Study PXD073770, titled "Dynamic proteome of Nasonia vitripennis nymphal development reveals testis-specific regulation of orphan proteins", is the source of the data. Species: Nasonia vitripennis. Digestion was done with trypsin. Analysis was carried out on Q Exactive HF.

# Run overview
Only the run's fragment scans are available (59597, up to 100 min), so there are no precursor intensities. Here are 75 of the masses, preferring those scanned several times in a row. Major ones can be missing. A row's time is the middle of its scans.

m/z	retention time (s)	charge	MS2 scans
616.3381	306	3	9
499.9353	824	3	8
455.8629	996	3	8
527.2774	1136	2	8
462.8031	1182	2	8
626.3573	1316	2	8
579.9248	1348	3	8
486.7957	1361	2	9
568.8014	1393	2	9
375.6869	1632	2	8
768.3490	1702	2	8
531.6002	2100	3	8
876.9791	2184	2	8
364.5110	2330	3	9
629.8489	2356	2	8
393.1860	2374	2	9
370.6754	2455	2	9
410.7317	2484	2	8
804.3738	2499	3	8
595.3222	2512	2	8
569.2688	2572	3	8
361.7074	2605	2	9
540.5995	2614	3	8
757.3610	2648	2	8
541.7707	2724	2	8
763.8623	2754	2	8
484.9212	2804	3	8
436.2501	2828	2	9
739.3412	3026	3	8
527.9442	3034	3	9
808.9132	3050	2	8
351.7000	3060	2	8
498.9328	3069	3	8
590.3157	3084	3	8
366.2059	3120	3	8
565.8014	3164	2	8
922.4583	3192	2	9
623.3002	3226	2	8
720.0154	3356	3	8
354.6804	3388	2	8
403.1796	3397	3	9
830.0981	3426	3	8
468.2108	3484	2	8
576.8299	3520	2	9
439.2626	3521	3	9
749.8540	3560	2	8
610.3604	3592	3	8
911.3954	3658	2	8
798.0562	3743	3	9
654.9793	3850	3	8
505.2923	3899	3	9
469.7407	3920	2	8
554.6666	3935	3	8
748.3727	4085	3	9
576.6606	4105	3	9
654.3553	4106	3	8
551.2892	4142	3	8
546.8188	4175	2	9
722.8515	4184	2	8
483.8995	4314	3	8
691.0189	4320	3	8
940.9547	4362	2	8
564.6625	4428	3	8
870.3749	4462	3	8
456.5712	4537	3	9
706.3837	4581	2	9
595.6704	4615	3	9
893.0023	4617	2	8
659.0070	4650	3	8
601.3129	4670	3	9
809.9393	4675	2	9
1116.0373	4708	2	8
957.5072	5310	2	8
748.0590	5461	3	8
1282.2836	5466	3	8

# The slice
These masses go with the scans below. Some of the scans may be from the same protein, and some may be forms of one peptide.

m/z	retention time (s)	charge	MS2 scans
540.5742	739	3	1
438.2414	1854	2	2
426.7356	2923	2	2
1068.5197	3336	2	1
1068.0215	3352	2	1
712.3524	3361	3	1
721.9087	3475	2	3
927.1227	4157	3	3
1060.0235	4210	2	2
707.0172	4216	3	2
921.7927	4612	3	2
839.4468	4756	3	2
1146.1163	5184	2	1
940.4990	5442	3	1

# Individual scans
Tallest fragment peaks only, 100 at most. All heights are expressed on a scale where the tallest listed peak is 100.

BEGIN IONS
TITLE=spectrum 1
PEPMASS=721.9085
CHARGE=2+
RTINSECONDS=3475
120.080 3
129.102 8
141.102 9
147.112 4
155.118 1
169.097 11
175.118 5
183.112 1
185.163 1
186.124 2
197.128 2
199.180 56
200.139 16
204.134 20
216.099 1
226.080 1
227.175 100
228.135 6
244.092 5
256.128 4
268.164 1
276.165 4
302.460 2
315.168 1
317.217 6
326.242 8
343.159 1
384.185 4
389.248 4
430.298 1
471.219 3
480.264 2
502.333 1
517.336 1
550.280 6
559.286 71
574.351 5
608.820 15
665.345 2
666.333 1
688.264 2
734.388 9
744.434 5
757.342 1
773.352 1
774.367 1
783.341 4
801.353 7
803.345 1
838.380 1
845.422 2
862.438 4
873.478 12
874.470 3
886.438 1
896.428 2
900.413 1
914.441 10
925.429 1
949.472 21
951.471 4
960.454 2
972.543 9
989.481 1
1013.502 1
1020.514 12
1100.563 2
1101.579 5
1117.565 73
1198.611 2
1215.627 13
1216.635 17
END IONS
Peak labels:
mz,ion
147.112,y1
204.134,y2
317.217,y3
430.298,y4
517.336,y5
574.351,y6
734.388,y7
862.438,y8
949.472,y9
1020.514,y10
1117.565,y11
559.286,y11++
1216.635,y12
608.820,y12++
227.175,b2
326.242,b3
1013.502,b10
129.102,y1-H2O
186.124,y2-H2O
845.422,y8-NH3
550.280,y11-H2O++
1198.611,y12-H2O
199.180,a2
141.102,int PA-CO
169.097,int PA
197.128,int VP
216.099,int SQ
256.128,int PAS
268.164,int VPA
384.185,int PASQ
Assignment: LIVPASQC(cam)GSLIGK
How sure: 0.99
Protein: K Homology domain-containing protein (A0A7M7TBX2)

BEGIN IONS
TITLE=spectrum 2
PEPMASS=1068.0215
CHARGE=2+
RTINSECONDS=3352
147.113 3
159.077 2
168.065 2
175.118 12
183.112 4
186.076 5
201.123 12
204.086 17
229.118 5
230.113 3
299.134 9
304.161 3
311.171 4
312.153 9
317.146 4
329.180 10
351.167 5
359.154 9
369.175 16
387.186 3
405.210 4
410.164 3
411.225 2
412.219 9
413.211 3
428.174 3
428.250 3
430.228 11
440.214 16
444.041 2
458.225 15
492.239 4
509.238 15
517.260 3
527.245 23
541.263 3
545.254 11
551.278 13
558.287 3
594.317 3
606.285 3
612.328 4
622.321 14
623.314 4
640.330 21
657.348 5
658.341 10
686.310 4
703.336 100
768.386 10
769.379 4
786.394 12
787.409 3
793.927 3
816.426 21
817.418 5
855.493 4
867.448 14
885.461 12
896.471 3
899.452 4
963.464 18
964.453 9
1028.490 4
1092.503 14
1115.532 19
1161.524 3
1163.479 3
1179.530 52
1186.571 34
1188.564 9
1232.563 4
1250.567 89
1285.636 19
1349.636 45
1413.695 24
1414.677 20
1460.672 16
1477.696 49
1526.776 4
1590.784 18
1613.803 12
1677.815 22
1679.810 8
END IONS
Peak labels:
mz,ion
175.118,y1
304.161,y2
405.210,y3
492.239,y4
606.285,y5
703.336,y6
816.426,y7
963.464,y8
1092.503,y9
1179.530,y10
1250.567,y11
1349.636,y12
1477.696,y13
1590.784,y14
1677.815,y15
229.118,b2
387.186,b4
458.225,b5
545.254,b6
658.341,b7
786.394,b8
885.461,b9
686.310,y6-NH3
899.452,y8-CH4SO
1115.532,y10-CH4SO
1161.524,y10-H2O
1186.571,y11-CH4SO
1232.563,y11-H2O
1285.636,y12-CH4SO
1413.695,y13-CH4SO
1460.672,y13-NH3
1526.776,y14-CH4SO
1613.803,y15-CH4SO
312.153,b3-H2O
369.175,b4-H2O
440.214,b5-H2O
527.245,b6-H2O
640.330,b7-H2O
768.386,b8-H2O
769.379,b8-NH3
867.448,b9-H2O
1414.677,b14-H2O
201.123,a2
430.228,a5
517.260,a6
159.077,int TG
230.113,int TGA
299.134,int PNS
311.171,int SIQ-H2O
317.146,int TGAS
329.180,int SIQ
412.219,int LPNS
428.250,int SIQV
Assignment: EVTGASIQVASEM(ox)LPNSTER
How sure: 0.99
Protein: K Homology domain-containing protein (A0A7M7TBX2)

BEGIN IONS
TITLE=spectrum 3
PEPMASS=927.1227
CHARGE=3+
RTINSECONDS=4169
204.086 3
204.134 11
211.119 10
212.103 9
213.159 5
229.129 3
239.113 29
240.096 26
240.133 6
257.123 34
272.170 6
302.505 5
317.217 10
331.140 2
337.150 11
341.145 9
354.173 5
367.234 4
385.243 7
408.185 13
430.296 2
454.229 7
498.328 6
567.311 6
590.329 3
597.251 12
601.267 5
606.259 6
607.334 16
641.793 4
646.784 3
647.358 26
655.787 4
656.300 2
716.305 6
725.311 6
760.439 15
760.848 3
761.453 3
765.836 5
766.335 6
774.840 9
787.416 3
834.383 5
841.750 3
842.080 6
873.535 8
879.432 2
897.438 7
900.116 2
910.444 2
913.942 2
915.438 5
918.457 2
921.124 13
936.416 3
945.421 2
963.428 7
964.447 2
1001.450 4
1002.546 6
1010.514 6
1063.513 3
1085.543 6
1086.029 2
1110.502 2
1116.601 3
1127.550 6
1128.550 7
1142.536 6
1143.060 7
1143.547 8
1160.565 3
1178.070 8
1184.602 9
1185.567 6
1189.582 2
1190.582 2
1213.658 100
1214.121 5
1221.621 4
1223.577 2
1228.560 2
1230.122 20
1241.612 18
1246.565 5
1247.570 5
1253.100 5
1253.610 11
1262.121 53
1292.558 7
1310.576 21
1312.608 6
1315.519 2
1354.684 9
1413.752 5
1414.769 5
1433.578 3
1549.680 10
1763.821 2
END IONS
Peak labels:
mz,ion
204.134,y2
317.217,y3
430.296,y4
590.329,y5
647.358,y6
760.439,y7
873.535,y8
1002.546,y9
1116.601,y10
1213.658,y11
607.334,y11++
1413.752,y13
1085.543,y19++
1142.536,y20++
1178.070,y21++
1262.121,y23++
841.750,y23+++
257.123,b2
354.173,b3
1230.122,y23-CH4SO++
1253.100,y23-H2O++
1253.610,y23-NH3++
239.113,b2-H2O
240.096,b2-NH3
337.150,b3-NH3
408.185,b4-NH3
834.383,b8-H2O
936.416,b9-NH3
601.267,b11-H2O++
725.311,b13-H2O++
1549.680,b14-NH3
774.840,b14-H2O++
945.421,b17-NH3++
1001.450,b18-H2O++
1223.577,b22-NH3++
229.129,a2
921.124,precursor-H2O+++
212.103,int PN
240.133,int PAA
331.140,int IGC(cam)
341.145,int PNE
454.229,int PNEL
567.311,int PNELI
842.080,y23+++ iso1
Assignment: QQPAANNQTHEM(ox)TVPNELIGC(cam)IIGK
How sure: 0.99
Protein: K Homology domain-containing protein (A0A7M7TBX2)

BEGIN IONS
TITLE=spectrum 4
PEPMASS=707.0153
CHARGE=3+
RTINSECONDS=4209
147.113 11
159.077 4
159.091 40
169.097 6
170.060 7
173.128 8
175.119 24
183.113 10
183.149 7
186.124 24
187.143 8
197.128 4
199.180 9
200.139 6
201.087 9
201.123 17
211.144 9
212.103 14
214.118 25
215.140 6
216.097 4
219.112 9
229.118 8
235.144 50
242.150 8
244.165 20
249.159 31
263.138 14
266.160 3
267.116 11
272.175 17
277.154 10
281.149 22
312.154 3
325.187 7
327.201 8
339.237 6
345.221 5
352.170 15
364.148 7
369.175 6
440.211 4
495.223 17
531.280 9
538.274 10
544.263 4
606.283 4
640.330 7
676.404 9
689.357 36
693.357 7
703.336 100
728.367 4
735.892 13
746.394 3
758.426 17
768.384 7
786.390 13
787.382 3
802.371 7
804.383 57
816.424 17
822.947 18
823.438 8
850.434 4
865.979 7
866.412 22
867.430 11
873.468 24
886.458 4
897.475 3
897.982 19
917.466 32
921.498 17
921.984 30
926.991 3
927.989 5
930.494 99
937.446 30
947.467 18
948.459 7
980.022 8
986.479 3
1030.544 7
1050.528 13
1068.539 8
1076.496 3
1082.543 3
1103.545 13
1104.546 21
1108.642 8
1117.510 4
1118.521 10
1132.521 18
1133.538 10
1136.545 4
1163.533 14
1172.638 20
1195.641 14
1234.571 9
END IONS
Relative to scan 2, this peptide measures about 16.00 Da lighter. Shared peaks include scan 2's b2, y1, y5, y6 and y7. Shifted by that mass: that scan's y8 to 947.467, y9 to 1076.496, y10 to 1163.533, y11 to 1234.571.
Peak labels:
mz,ion
175.119,y1
606.283,y5
703.336,y6
352.170,y6++
816.424,y7
947.467,y8
1076.496,y9
1163.533,y10
1234.571,y11
229.118,b2
937.446,y18-NH3++
312.154,b3-H2O
369.175,b4-H2O
440.211,b5-H2O
640.330,b7-H2O
768.384,b8-H2O
201.123,a2
216.097,int GAS
325.187,int LPN
Assignment: EVTGASIQVASEMLPNSTER
How sure: 0.99
Protein: K Homology domain-containing protein (A0A7M7TBX2)

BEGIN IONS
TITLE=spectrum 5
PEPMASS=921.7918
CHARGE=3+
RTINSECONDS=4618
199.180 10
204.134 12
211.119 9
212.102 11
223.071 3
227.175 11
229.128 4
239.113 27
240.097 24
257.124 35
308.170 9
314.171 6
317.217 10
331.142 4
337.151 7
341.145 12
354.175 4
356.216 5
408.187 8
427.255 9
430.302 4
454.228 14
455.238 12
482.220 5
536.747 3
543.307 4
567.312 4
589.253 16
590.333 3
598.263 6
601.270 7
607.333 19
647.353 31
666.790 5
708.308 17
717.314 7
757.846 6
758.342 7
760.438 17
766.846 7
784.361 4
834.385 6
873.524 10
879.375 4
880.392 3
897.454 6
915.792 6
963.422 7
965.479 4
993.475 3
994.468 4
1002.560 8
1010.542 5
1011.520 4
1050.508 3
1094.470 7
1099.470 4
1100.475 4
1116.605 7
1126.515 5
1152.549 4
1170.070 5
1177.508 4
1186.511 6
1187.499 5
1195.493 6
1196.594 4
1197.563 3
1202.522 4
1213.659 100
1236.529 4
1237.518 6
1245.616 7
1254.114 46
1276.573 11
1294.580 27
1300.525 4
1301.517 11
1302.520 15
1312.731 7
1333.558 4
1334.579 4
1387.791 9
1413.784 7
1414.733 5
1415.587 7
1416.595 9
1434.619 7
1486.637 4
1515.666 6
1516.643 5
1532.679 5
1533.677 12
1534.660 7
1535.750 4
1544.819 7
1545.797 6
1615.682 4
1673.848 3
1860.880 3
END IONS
Relative to scan 3, the neutral mass is about 15.99 Da lighter. Recurring here: scan 3's y5, y6, y7, y8, y9, y10, y11 and y11++. Shifted by that mass, divided by the ion's charge: scan 3's y21++ to 1170.070, y23++ to 1254.114.
Peak labels:
mz,ion
204.134,y2
317.217,y3
430.302,y4
590.333,y5
647.353,y6
760.438,y7
873.524,y8
1002.560,y9
1116.605,y10
1213.659,y11
607.333,y11++
1312.731,y12
1413.784,y13
1544.819,y14
1673.848,y15
1170.070,y21++
1254.114,y23++
257.124,b2
354.175,b3
897.454,y16-NH3++
1011.520,y18-H2O++
1196.594,y22-H2O++
1245.616,y23-NH3++
239.113,b2-H2O
240.097,b2-NH3
337.151,b3-NH3
408.187,b4-NH3
834.385,b8-H2O
536.747,b10-H2O++
1202.522,b11-NH3
601.270,b11-H2O++
1333.558,b12-NH3
666.790,b12-H2O++
1434.619,b13-NH3
717.314,b13-H2O++
1532.679,b14-H2O
1533.677,b14-NH3
766.846,b14-H2O++
229.128,a2
915.792,precursor-H2O+++
199.180,int LI-CO
212.102,int PN
227.175,int LI
331.142,int IGC(cam)
341.145,int PNE
356.216,int ELI
454.228,int PNEL
567.312,int PNELI
Assignment: QQPAANNQTHEMTVPNELIGC(cam)IIGK
How sure: 0.99
Protein: K Homology domain-containing protein (A0A7M7TBX2)

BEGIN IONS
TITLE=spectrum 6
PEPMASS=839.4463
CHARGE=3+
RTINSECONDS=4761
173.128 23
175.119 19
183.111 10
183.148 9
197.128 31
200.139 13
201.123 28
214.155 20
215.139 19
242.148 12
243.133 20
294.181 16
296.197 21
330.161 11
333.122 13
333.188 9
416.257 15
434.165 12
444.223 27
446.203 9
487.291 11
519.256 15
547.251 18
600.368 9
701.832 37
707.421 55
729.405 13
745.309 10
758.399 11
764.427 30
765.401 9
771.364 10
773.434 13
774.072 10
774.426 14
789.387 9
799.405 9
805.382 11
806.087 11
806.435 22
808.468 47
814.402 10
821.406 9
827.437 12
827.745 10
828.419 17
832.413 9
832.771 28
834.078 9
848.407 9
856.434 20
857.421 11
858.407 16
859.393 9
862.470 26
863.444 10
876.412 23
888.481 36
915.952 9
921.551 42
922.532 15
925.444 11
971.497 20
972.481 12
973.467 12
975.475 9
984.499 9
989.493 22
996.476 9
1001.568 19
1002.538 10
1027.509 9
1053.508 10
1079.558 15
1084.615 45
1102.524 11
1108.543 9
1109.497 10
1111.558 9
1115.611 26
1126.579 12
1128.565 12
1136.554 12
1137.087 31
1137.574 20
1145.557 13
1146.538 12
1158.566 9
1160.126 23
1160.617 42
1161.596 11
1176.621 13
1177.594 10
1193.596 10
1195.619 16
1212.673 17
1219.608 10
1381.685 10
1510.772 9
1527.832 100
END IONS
Peak labels:
mz,ion
707.421,y6
808.468,y7
921.551,y8
1084.615,y9
1212.673,y10
1527.832,y13
764.427,y13++
201.123,b2
805.382,b8
876.412,b9
989.493,b10
183.111,b2-H2O
296.197,b3-H2O
858.407,b9-H2O
971.497,b10-H2O
173.128,a2
333.122,int GGM(ox)A
444.223,int PAFQ
Assignment: ISLETGGM(ox)AIPAFQYITPNHIVK
How sure: 0.90
Protein: K Homology domain-containing protein (A0A7M7TBX2)

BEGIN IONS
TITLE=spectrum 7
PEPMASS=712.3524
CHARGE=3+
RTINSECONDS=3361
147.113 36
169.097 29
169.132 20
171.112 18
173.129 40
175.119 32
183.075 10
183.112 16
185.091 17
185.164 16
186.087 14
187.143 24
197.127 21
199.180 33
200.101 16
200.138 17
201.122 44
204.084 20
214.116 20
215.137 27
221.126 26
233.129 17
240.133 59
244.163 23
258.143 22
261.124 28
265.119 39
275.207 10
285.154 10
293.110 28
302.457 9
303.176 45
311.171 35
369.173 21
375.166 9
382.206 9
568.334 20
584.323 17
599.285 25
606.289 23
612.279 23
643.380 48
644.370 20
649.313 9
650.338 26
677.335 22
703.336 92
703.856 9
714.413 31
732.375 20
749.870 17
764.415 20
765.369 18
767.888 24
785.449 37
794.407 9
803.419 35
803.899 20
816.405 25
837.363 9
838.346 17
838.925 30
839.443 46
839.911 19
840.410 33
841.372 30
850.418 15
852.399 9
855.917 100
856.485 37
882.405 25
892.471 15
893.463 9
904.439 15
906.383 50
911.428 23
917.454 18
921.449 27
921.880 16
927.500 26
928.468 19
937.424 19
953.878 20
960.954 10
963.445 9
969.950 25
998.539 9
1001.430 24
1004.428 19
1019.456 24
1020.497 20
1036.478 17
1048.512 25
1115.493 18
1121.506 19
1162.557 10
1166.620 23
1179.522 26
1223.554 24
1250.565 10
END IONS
The same neutral mass as scan 2, in a different charge state and at about the same time. Recurring here: scan 2's y1, y5, y6, y8, y10 and y11.
Peak labels:
mz,ion
175.119,y1
606.289,y5
703.336,y6
816.405,y7
963.445,y8
1179.522,y10
1250.565,y11
369.173,b4-H2O
201.122,a2
Assignment: EVTGASIQVASEM(ox)LPNSTER
How sure: 0.90
Protein: K Homology domain-containing protein (A0A7M7TBX2)

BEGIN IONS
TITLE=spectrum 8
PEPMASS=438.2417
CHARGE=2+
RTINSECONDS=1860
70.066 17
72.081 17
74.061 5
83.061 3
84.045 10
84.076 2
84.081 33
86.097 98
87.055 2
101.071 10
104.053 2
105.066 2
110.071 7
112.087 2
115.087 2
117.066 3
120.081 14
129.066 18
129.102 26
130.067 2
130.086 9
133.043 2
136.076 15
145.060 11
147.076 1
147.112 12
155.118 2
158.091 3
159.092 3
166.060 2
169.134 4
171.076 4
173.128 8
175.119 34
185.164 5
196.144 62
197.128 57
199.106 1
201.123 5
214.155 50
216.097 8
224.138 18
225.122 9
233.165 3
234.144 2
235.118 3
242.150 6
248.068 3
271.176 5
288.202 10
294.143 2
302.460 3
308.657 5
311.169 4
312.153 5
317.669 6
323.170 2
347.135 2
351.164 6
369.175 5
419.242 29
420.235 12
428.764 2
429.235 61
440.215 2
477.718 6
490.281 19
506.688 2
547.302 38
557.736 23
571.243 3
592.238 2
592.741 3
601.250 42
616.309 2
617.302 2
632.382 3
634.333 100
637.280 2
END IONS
Peak labels:
mz,ion
175.119,y1
288.202,y2
419.242,y3
490.281,y4
547.302,y5
634.333,y6
317.669,y6++
242.150,b2
158.091,y1-NH3
271.176,y2-NH3
617.302,y6-NH3
224.138,b2-H2O
225.122,b2-NH3
311.169,b3-H2O
312.153,b3-NH3
369.175,b4-NH3
440.215,b5-NH3
101.071,a1
214.155,a2
429.235,precursor-H2O++
117.066,int SG-CO
129.066,int GA
145.060,int SG
173.128,int IS-CO
201.123,int IS
216.097,int SGA
347.135,int SGAM
84.045,immonium Q-NH3
86.097,immonium L/I
104.053,immonium M
112.087,immonium R-NH3
Assignment: QISGAMIR
How sure: 0.99
Protein: K Homology domain-containing protein (A0A7M7TBX2)

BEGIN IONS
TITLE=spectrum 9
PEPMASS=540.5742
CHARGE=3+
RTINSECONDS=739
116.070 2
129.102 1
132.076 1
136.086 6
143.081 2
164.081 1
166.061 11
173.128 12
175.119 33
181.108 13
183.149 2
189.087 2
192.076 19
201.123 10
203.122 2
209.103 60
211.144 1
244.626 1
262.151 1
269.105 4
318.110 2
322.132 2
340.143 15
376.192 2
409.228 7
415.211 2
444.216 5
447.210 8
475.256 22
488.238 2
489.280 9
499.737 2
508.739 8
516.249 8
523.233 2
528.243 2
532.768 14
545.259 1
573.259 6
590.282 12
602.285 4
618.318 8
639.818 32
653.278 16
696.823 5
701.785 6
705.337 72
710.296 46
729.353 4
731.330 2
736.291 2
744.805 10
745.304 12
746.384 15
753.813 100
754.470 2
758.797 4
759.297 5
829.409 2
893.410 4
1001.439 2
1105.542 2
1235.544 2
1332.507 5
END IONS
Peak labels:
mz,ion
175.119,y1
488.238,y4
244.626,y4++
545.259,y5
602.285,y6
731.330,y7
444.216,y8++
508.739,y9++
573.259,y10++
653.278,y11++
710.296,y12++
753.813,y13++
201.123,b2
528.243,y5-NH3
499.737,y9-H2O++
701.785,y12-NH3++
744.805,y13-H2O++
745.304,y13-NH3++
173.128,a2
Assignment: ISNC(cam)EEREGGPTDR
How sure: 0.99
Protein: K Homology domain-containing protein (A0A7M7TBX2)

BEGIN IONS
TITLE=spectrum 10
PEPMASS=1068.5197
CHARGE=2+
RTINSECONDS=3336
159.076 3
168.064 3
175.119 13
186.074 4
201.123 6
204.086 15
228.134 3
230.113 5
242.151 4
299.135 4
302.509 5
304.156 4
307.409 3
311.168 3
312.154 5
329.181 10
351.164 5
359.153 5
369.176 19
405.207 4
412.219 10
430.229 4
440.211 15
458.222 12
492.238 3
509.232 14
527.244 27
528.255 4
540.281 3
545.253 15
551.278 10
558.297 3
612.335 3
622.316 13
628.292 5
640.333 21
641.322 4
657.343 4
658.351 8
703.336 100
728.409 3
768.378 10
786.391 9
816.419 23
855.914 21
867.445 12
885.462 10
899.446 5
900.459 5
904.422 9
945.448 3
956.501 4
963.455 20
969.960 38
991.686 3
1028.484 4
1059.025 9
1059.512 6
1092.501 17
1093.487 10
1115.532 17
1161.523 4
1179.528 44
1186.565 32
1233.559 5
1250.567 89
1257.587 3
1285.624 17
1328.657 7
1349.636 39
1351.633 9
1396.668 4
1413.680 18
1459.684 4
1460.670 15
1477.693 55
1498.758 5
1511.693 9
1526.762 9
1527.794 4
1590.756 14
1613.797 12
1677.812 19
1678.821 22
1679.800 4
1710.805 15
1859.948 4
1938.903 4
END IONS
Peak labels:
mz,ion
175.119,y1
304.156,y2
405.207,y3
492.238,y4
703.336,y6
816.419,y7
963.455,y8
1092.501,y9
1179.528,y10
1250.567,y11
1349.636,y12
1477.693,y13
1590.756,y14
1677.812,y15
458.222,b5
545.253,b6
658.351,b7
786.391,b8
885.462,b9
956.501,b10
945.448,y8-H2O
1115.532,y10-CH4SO
1161.523,y10-H2O
1186.565,y11-CH4SO
1233.559,y11-NH3
1459.684,y13-H2O
1460.670,y13-NH3
312.154,b3-H2O
369.176,b4-H2O
440.211,b5-H2O
527.244,b6-H2O
640.333,b7-H2O
768.378,b8-H2O
867.445,b9-H2O
201.123,a2
430.229,a5
1059.025,precursor-H2O++
1059.512,precursor-NH3++
159.076,int TG
228.134,int QV
230.113,int TGA
242.151,int IQ
299.135,int PNS
311.168,int SIQ-H2O
329.181,int SIQ
412.219,int LPNS
1678.821,y15 iso1
Assignment: EVTGASIQVASEM(ox)LPNSTER isolated at M+1
How sure: 0.99
Protein: K Homology domain-containing protein (A0A7M7TBX2)

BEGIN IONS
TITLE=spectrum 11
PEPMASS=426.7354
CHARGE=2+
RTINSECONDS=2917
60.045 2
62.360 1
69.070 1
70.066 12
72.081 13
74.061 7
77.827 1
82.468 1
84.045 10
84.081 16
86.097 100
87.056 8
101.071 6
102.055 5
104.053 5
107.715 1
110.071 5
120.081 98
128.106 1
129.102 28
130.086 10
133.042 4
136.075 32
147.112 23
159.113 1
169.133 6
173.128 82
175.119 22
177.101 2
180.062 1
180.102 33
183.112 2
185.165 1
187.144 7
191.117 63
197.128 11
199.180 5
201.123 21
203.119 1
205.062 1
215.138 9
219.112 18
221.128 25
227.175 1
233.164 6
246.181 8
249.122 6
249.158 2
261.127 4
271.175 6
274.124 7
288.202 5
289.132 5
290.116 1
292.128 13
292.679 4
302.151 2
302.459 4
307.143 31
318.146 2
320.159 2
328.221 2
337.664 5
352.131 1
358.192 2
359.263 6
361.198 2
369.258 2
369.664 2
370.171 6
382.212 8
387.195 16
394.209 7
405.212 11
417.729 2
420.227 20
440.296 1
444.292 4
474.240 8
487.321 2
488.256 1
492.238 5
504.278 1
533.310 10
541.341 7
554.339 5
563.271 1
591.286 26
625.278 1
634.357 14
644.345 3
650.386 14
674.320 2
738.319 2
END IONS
Peak labels:
mz,ion
147.112,y1
307.143,y2
420.227,y3
533.310,y4
634.357,y5
219.112,b2
320.159,b3
129.102,y1-H2O
130.086,y1-NH3
289.132,y2-H2O
290.116,y2-NH3
382.212,y6-H2O++
302.151,b3-H2O
191.117,a2
417.729,precursor-H2O++
328.221,int TLI
74.061,immonium T
84.081,immonium K-NH3
86.097,immonium L/I
120.081,immonium F
133.042,immonium C(cam)
Assignment: AFTLIC(cam)K
How sure: 0.99
Protein: K Homology domain-containing protein (A0A7M7TBX2)

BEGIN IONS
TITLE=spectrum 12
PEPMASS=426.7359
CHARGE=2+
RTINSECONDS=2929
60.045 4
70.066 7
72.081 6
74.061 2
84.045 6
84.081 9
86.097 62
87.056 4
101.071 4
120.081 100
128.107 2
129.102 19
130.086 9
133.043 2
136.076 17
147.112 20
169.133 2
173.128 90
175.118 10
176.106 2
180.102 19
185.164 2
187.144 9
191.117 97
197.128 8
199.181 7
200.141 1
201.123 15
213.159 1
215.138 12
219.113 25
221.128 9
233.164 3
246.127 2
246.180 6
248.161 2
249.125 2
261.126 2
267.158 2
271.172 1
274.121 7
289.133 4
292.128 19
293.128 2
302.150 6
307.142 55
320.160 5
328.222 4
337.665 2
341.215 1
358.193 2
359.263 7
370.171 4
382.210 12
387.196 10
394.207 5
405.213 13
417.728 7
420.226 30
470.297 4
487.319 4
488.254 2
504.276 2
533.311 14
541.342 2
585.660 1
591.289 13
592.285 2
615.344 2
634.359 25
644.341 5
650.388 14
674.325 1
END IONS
Same precursor as scan 11 and at about the same time. Recurring here: that scan's b2, b3, y1, y2, y3, y4 and y5.
Peak labels:
mz,ion
147.112,y1
307.142,y2
420.226,y3
533.311,y4
267.158,y4++
634.359,y5
219.113,b2
320.160,b3
129.102,y1-H2O
130.086,y1-NH3
289.133,y2-H2O
382.210,y6-H2O++
302.150,b3-H2O
191.117,a2
417.728,precursor-H2O++
187.144,int TL-CO
197.128,int TL-H2O
215.138,int TL
221.128,int FT-CO
246.127,int IC(cam)-CO
249.125,int FT
274.121,int IC(cam)
328.222,int TLI
488.254,int TLIC(cam)
74.061,immonium T
84.081,immonium K-NH3
86.097,immonium L/I
120.081,immonium F
133.043,immonium C(cam)
Assignment: AFTLIC(cam)K
How sure: 0.99
Protein: K Homology domain-containing protein (A0A7M7TBX2)

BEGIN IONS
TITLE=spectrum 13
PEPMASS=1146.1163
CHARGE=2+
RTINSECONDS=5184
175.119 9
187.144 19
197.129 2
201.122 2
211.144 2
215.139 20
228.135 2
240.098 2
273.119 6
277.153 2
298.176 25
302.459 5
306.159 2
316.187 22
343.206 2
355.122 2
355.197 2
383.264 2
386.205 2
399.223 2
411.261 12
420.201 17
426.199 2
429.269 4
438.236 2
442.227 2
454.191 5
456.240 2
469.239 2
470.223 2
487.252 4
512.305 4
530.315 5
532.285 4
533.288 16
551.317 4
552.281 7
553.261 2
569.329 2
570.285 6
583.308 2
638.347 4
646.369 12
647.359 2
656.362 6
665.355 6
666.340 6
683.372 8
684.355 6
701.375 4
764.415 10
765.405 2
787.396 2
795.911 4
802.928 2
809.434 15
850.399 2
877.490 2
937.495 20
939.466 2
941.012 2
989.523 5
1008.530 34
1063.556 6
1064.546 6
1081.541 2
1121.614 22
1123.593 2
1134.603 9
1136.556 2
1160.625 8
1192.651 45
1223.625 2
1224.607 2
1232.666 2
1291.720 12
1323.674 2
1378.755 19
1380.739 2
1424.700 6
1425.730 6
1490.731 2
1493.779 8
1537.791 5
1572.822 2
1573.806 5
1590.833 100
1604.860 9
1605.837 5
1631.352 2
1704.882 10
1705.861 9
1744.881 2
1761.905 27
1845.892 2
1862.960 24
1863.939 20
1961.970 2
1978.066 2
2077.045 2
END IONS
Peak labels:
mz,ion
175.119,y1
306.159,y2
420.201,y3
533.288,y4
646.369,y5
809.434,y6
937.495,y7
1008.530,y8
1121.614,y9
1192.651,y10
1291.720,y11
1378.755,y12
1493.779,y13
1590.833,y14
795.911,y14++
1704.882,y15
1761.905,y16
1862.960,y17
2077.045,y19
215.139,b2
316.187,b3
429.269,b4
530.315,b5
701.375,b7
1572.822,y14-H2O
1573.806,y14-NH3
787.396,y14-NH3++
1744.881,y16-NH3
1845.892,y17-NH3
197.129,b2-H2O
298.176,b3-H2O
411.261,b4-H2O
512.305,b5-H2O
569.329,b6-H2O
683.372,b7-H2O
684.355,b7-NH3
1081.541,b11-H2O
187.144,a2
228.135,int IN
273.119,int TGN
277.153,int YL
386.205,int ITGN
470.223,int PDSVA
583.308,int PDSVAL
Assignment: TITITGNPDSVALAQYLINMR
How sure: 0.90
Protein: K Homology domain-containing protein (A0A7M7TBX2)

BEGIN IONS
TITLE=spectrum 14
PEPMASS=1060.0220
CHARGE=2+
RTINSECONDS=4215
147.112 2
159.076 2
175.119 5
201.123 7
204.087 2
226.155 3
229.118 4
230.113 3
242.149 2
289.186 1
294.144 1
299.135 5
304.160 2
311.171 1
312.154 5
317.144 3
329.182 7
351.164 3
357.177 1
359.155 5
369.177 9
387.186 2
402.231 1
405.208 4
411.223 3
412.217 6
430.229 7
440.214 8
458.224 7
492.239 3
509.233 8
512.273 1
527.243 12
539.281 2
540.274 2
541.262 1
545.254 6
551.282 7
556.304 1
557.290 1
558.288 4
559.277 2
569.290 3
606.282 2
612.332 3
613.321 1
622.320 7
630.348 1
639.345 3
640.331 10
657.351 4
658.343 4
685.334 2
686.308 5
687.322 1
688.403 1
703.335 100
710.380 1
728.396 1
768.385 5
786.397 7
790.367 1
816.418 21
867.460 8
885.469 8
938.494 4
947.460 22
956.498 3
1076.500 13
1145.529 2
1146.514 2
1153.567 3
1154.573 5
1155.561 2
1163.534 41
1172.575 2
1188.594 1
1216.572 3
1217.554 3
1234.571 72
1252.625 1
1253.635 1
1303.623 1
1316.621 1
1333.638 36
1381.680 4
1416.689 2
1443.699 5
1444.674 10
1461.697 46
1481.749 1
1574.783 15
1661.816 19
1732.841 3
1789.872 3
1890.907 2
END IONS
The same neutral mass as scan 4, in a different charge state and at about the same time. Recurring here: scan 4's y1, y5, y6, y7, y8, y9, y10 and y11.
Peak labels:
mz,ion
175.119,y1
304.160,y2
405.208,y3
492.239,y4
606.282,y5
703.335,y6
816.418,y7
947.460,y8
1076.500,y9
1163.534,y10
1234.571,y11
1333.638,y12
1461.697,y13
1574.783,y14
1661.816,y15
1732.841,y16
1789.872,y17
1890.907,y18
229.118,b2
387.186,b4
458.224,b5
545.254,b6
658.343,b7
786.397,b8
885.469,b9
956.498,b10
1172.575,b12
1303.623,b13
1416.689,b14
686.308,y6-NH3
1145.529,y10-H2O
1146.514,y10-NH3
1217.554,y11-NH3
1316.621,y12-NH3
1444.674,y13-NH3
312.154,b3-H2O
369.177,b4-H2O
440.214,b5-H2O
527.243,b6-H2O
640.331,b7-H2O
768.385,b8-H2O
867.460,b9-H2O
938.494,b10-H2O
1154.573,b12-H2O
201.123,a2
430.229,a5
630.348,a7
159.076,int TG
230.113,int TGA
242.149,int IQ
299.135,int PNS
311.171,int SIQ-H2O
317.144,int TGAS
329.182,int SIQ
412.217,int LPNS
Assignment: EVTGASIQVASEMLPNSTER
How sure: 0.99
Protein: K Homology domain-containing protein (A0A7M7TBX2)

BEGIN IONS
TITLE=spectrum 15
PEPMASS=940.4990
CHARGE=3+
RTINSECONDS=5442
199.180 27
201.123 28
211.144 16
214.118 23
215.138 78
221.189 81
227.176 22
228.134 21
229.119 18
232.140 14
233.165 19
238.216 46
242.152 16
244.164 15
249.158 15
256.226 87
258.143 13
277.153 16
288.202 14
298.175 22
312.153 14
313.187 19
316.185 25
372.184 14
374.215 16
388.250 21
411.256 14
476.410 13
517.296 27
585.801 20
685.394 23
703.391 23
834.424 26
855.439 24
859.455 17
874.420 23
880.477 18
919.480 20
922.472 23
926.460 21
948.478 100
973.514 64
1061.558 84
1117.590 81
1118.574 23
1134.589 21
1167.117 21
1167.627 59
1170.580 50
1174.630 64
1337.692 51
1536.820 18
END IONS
Peak labels:
mz,ion
388.250,y3
517.296,y4
703.391,y6
834.424,y7
948.478,y8
1061.558,y9
1174.630,y10
1337.692,y11
1536.820,y13
215.138,b2
316.185,b3
1170.580,b12
258.143,y2-NH3
685.394,y6-H2O
298.175,b3-H2O
411.256,b4-H2O
313.187,int LAQ
Assignment: TITITGNPDSVALAQYLINMSVELQK
How sure: 0.90
Protein: a variant or close relative of K Homology domain-containing protein (A0A7M7TBX2)

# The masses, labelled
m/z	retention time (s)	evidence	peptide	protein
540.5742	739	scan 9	ISNC(cam)EEREGGPTDR	K Homology domain-containing protein (A0A7M7TBX2)
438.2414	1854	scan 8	QISGAMIR	K Homology domain-containing protein (A0A7M7TBX2)
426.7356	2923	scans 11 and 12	AFTLIC(cam)K	K Homology domain-containing protein (A0A7M7TBX2)
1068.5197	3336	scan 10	EVTGASIQVASEM(ox)LPNSTER isolated at M+1	K Homology domain-containing protein (A0A7M7TBX2)
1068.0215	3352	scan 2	EVTGASIQVASEM(ox)LPNSTER	K Homology domain-containing protein (A0A7M7TBX2)
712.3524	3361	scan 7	EVTGASIQVASEM(ox)LPNSTER	K Homology domain-containing protein (A0A7M7TBX2)
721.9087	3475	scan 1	LIVPASQC(cam)GSLIGK	K Homology domain-containing protein (A0A7M7TBX2)
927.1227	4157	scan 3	QQPAANNQTHEM(ox)TVPNELIGC(cam)IIGK	K Homology domain-containing protein (A0A7M7TBX2)
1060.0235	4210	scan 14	EVTGASIQVASEMLPNSTER	K Homology domain-containing protein (A0A7M7TBX2)
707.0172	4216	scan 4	EVTGASIQVASEMLPNSTER	K Homology domain-containing protein (A0A7M7TBX2)
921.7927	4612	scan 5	QQPAANNQTHEMTVPNELIGC(cam)IIGK	K Homology domain-containing protein (A0A7M7TBX2)
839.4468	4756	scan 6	ISLETGGM(ox)AIPAFQYITPNHIVK	K Homology domain-containing protein (A0A7M7TBX2)
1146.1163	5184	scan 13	TITITGNPDSVALAQYLINMR	K Homology domain-containing protein (A0A7M7TBX2)
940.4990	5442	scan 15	TITITGNPDSVALAQYLINMSVELQK	a variant or close relative of K Homology domain-containing protein (A0A7M7TBX2)

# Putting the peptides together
- Scans 1, 2, 3, 4, 5, 6, 7, 8, 9, 10, 11, 12, 13, 14 and 15: 9 peptides of K Homology domain-containing protein (A0A7M7TBX2) or of its close relatives.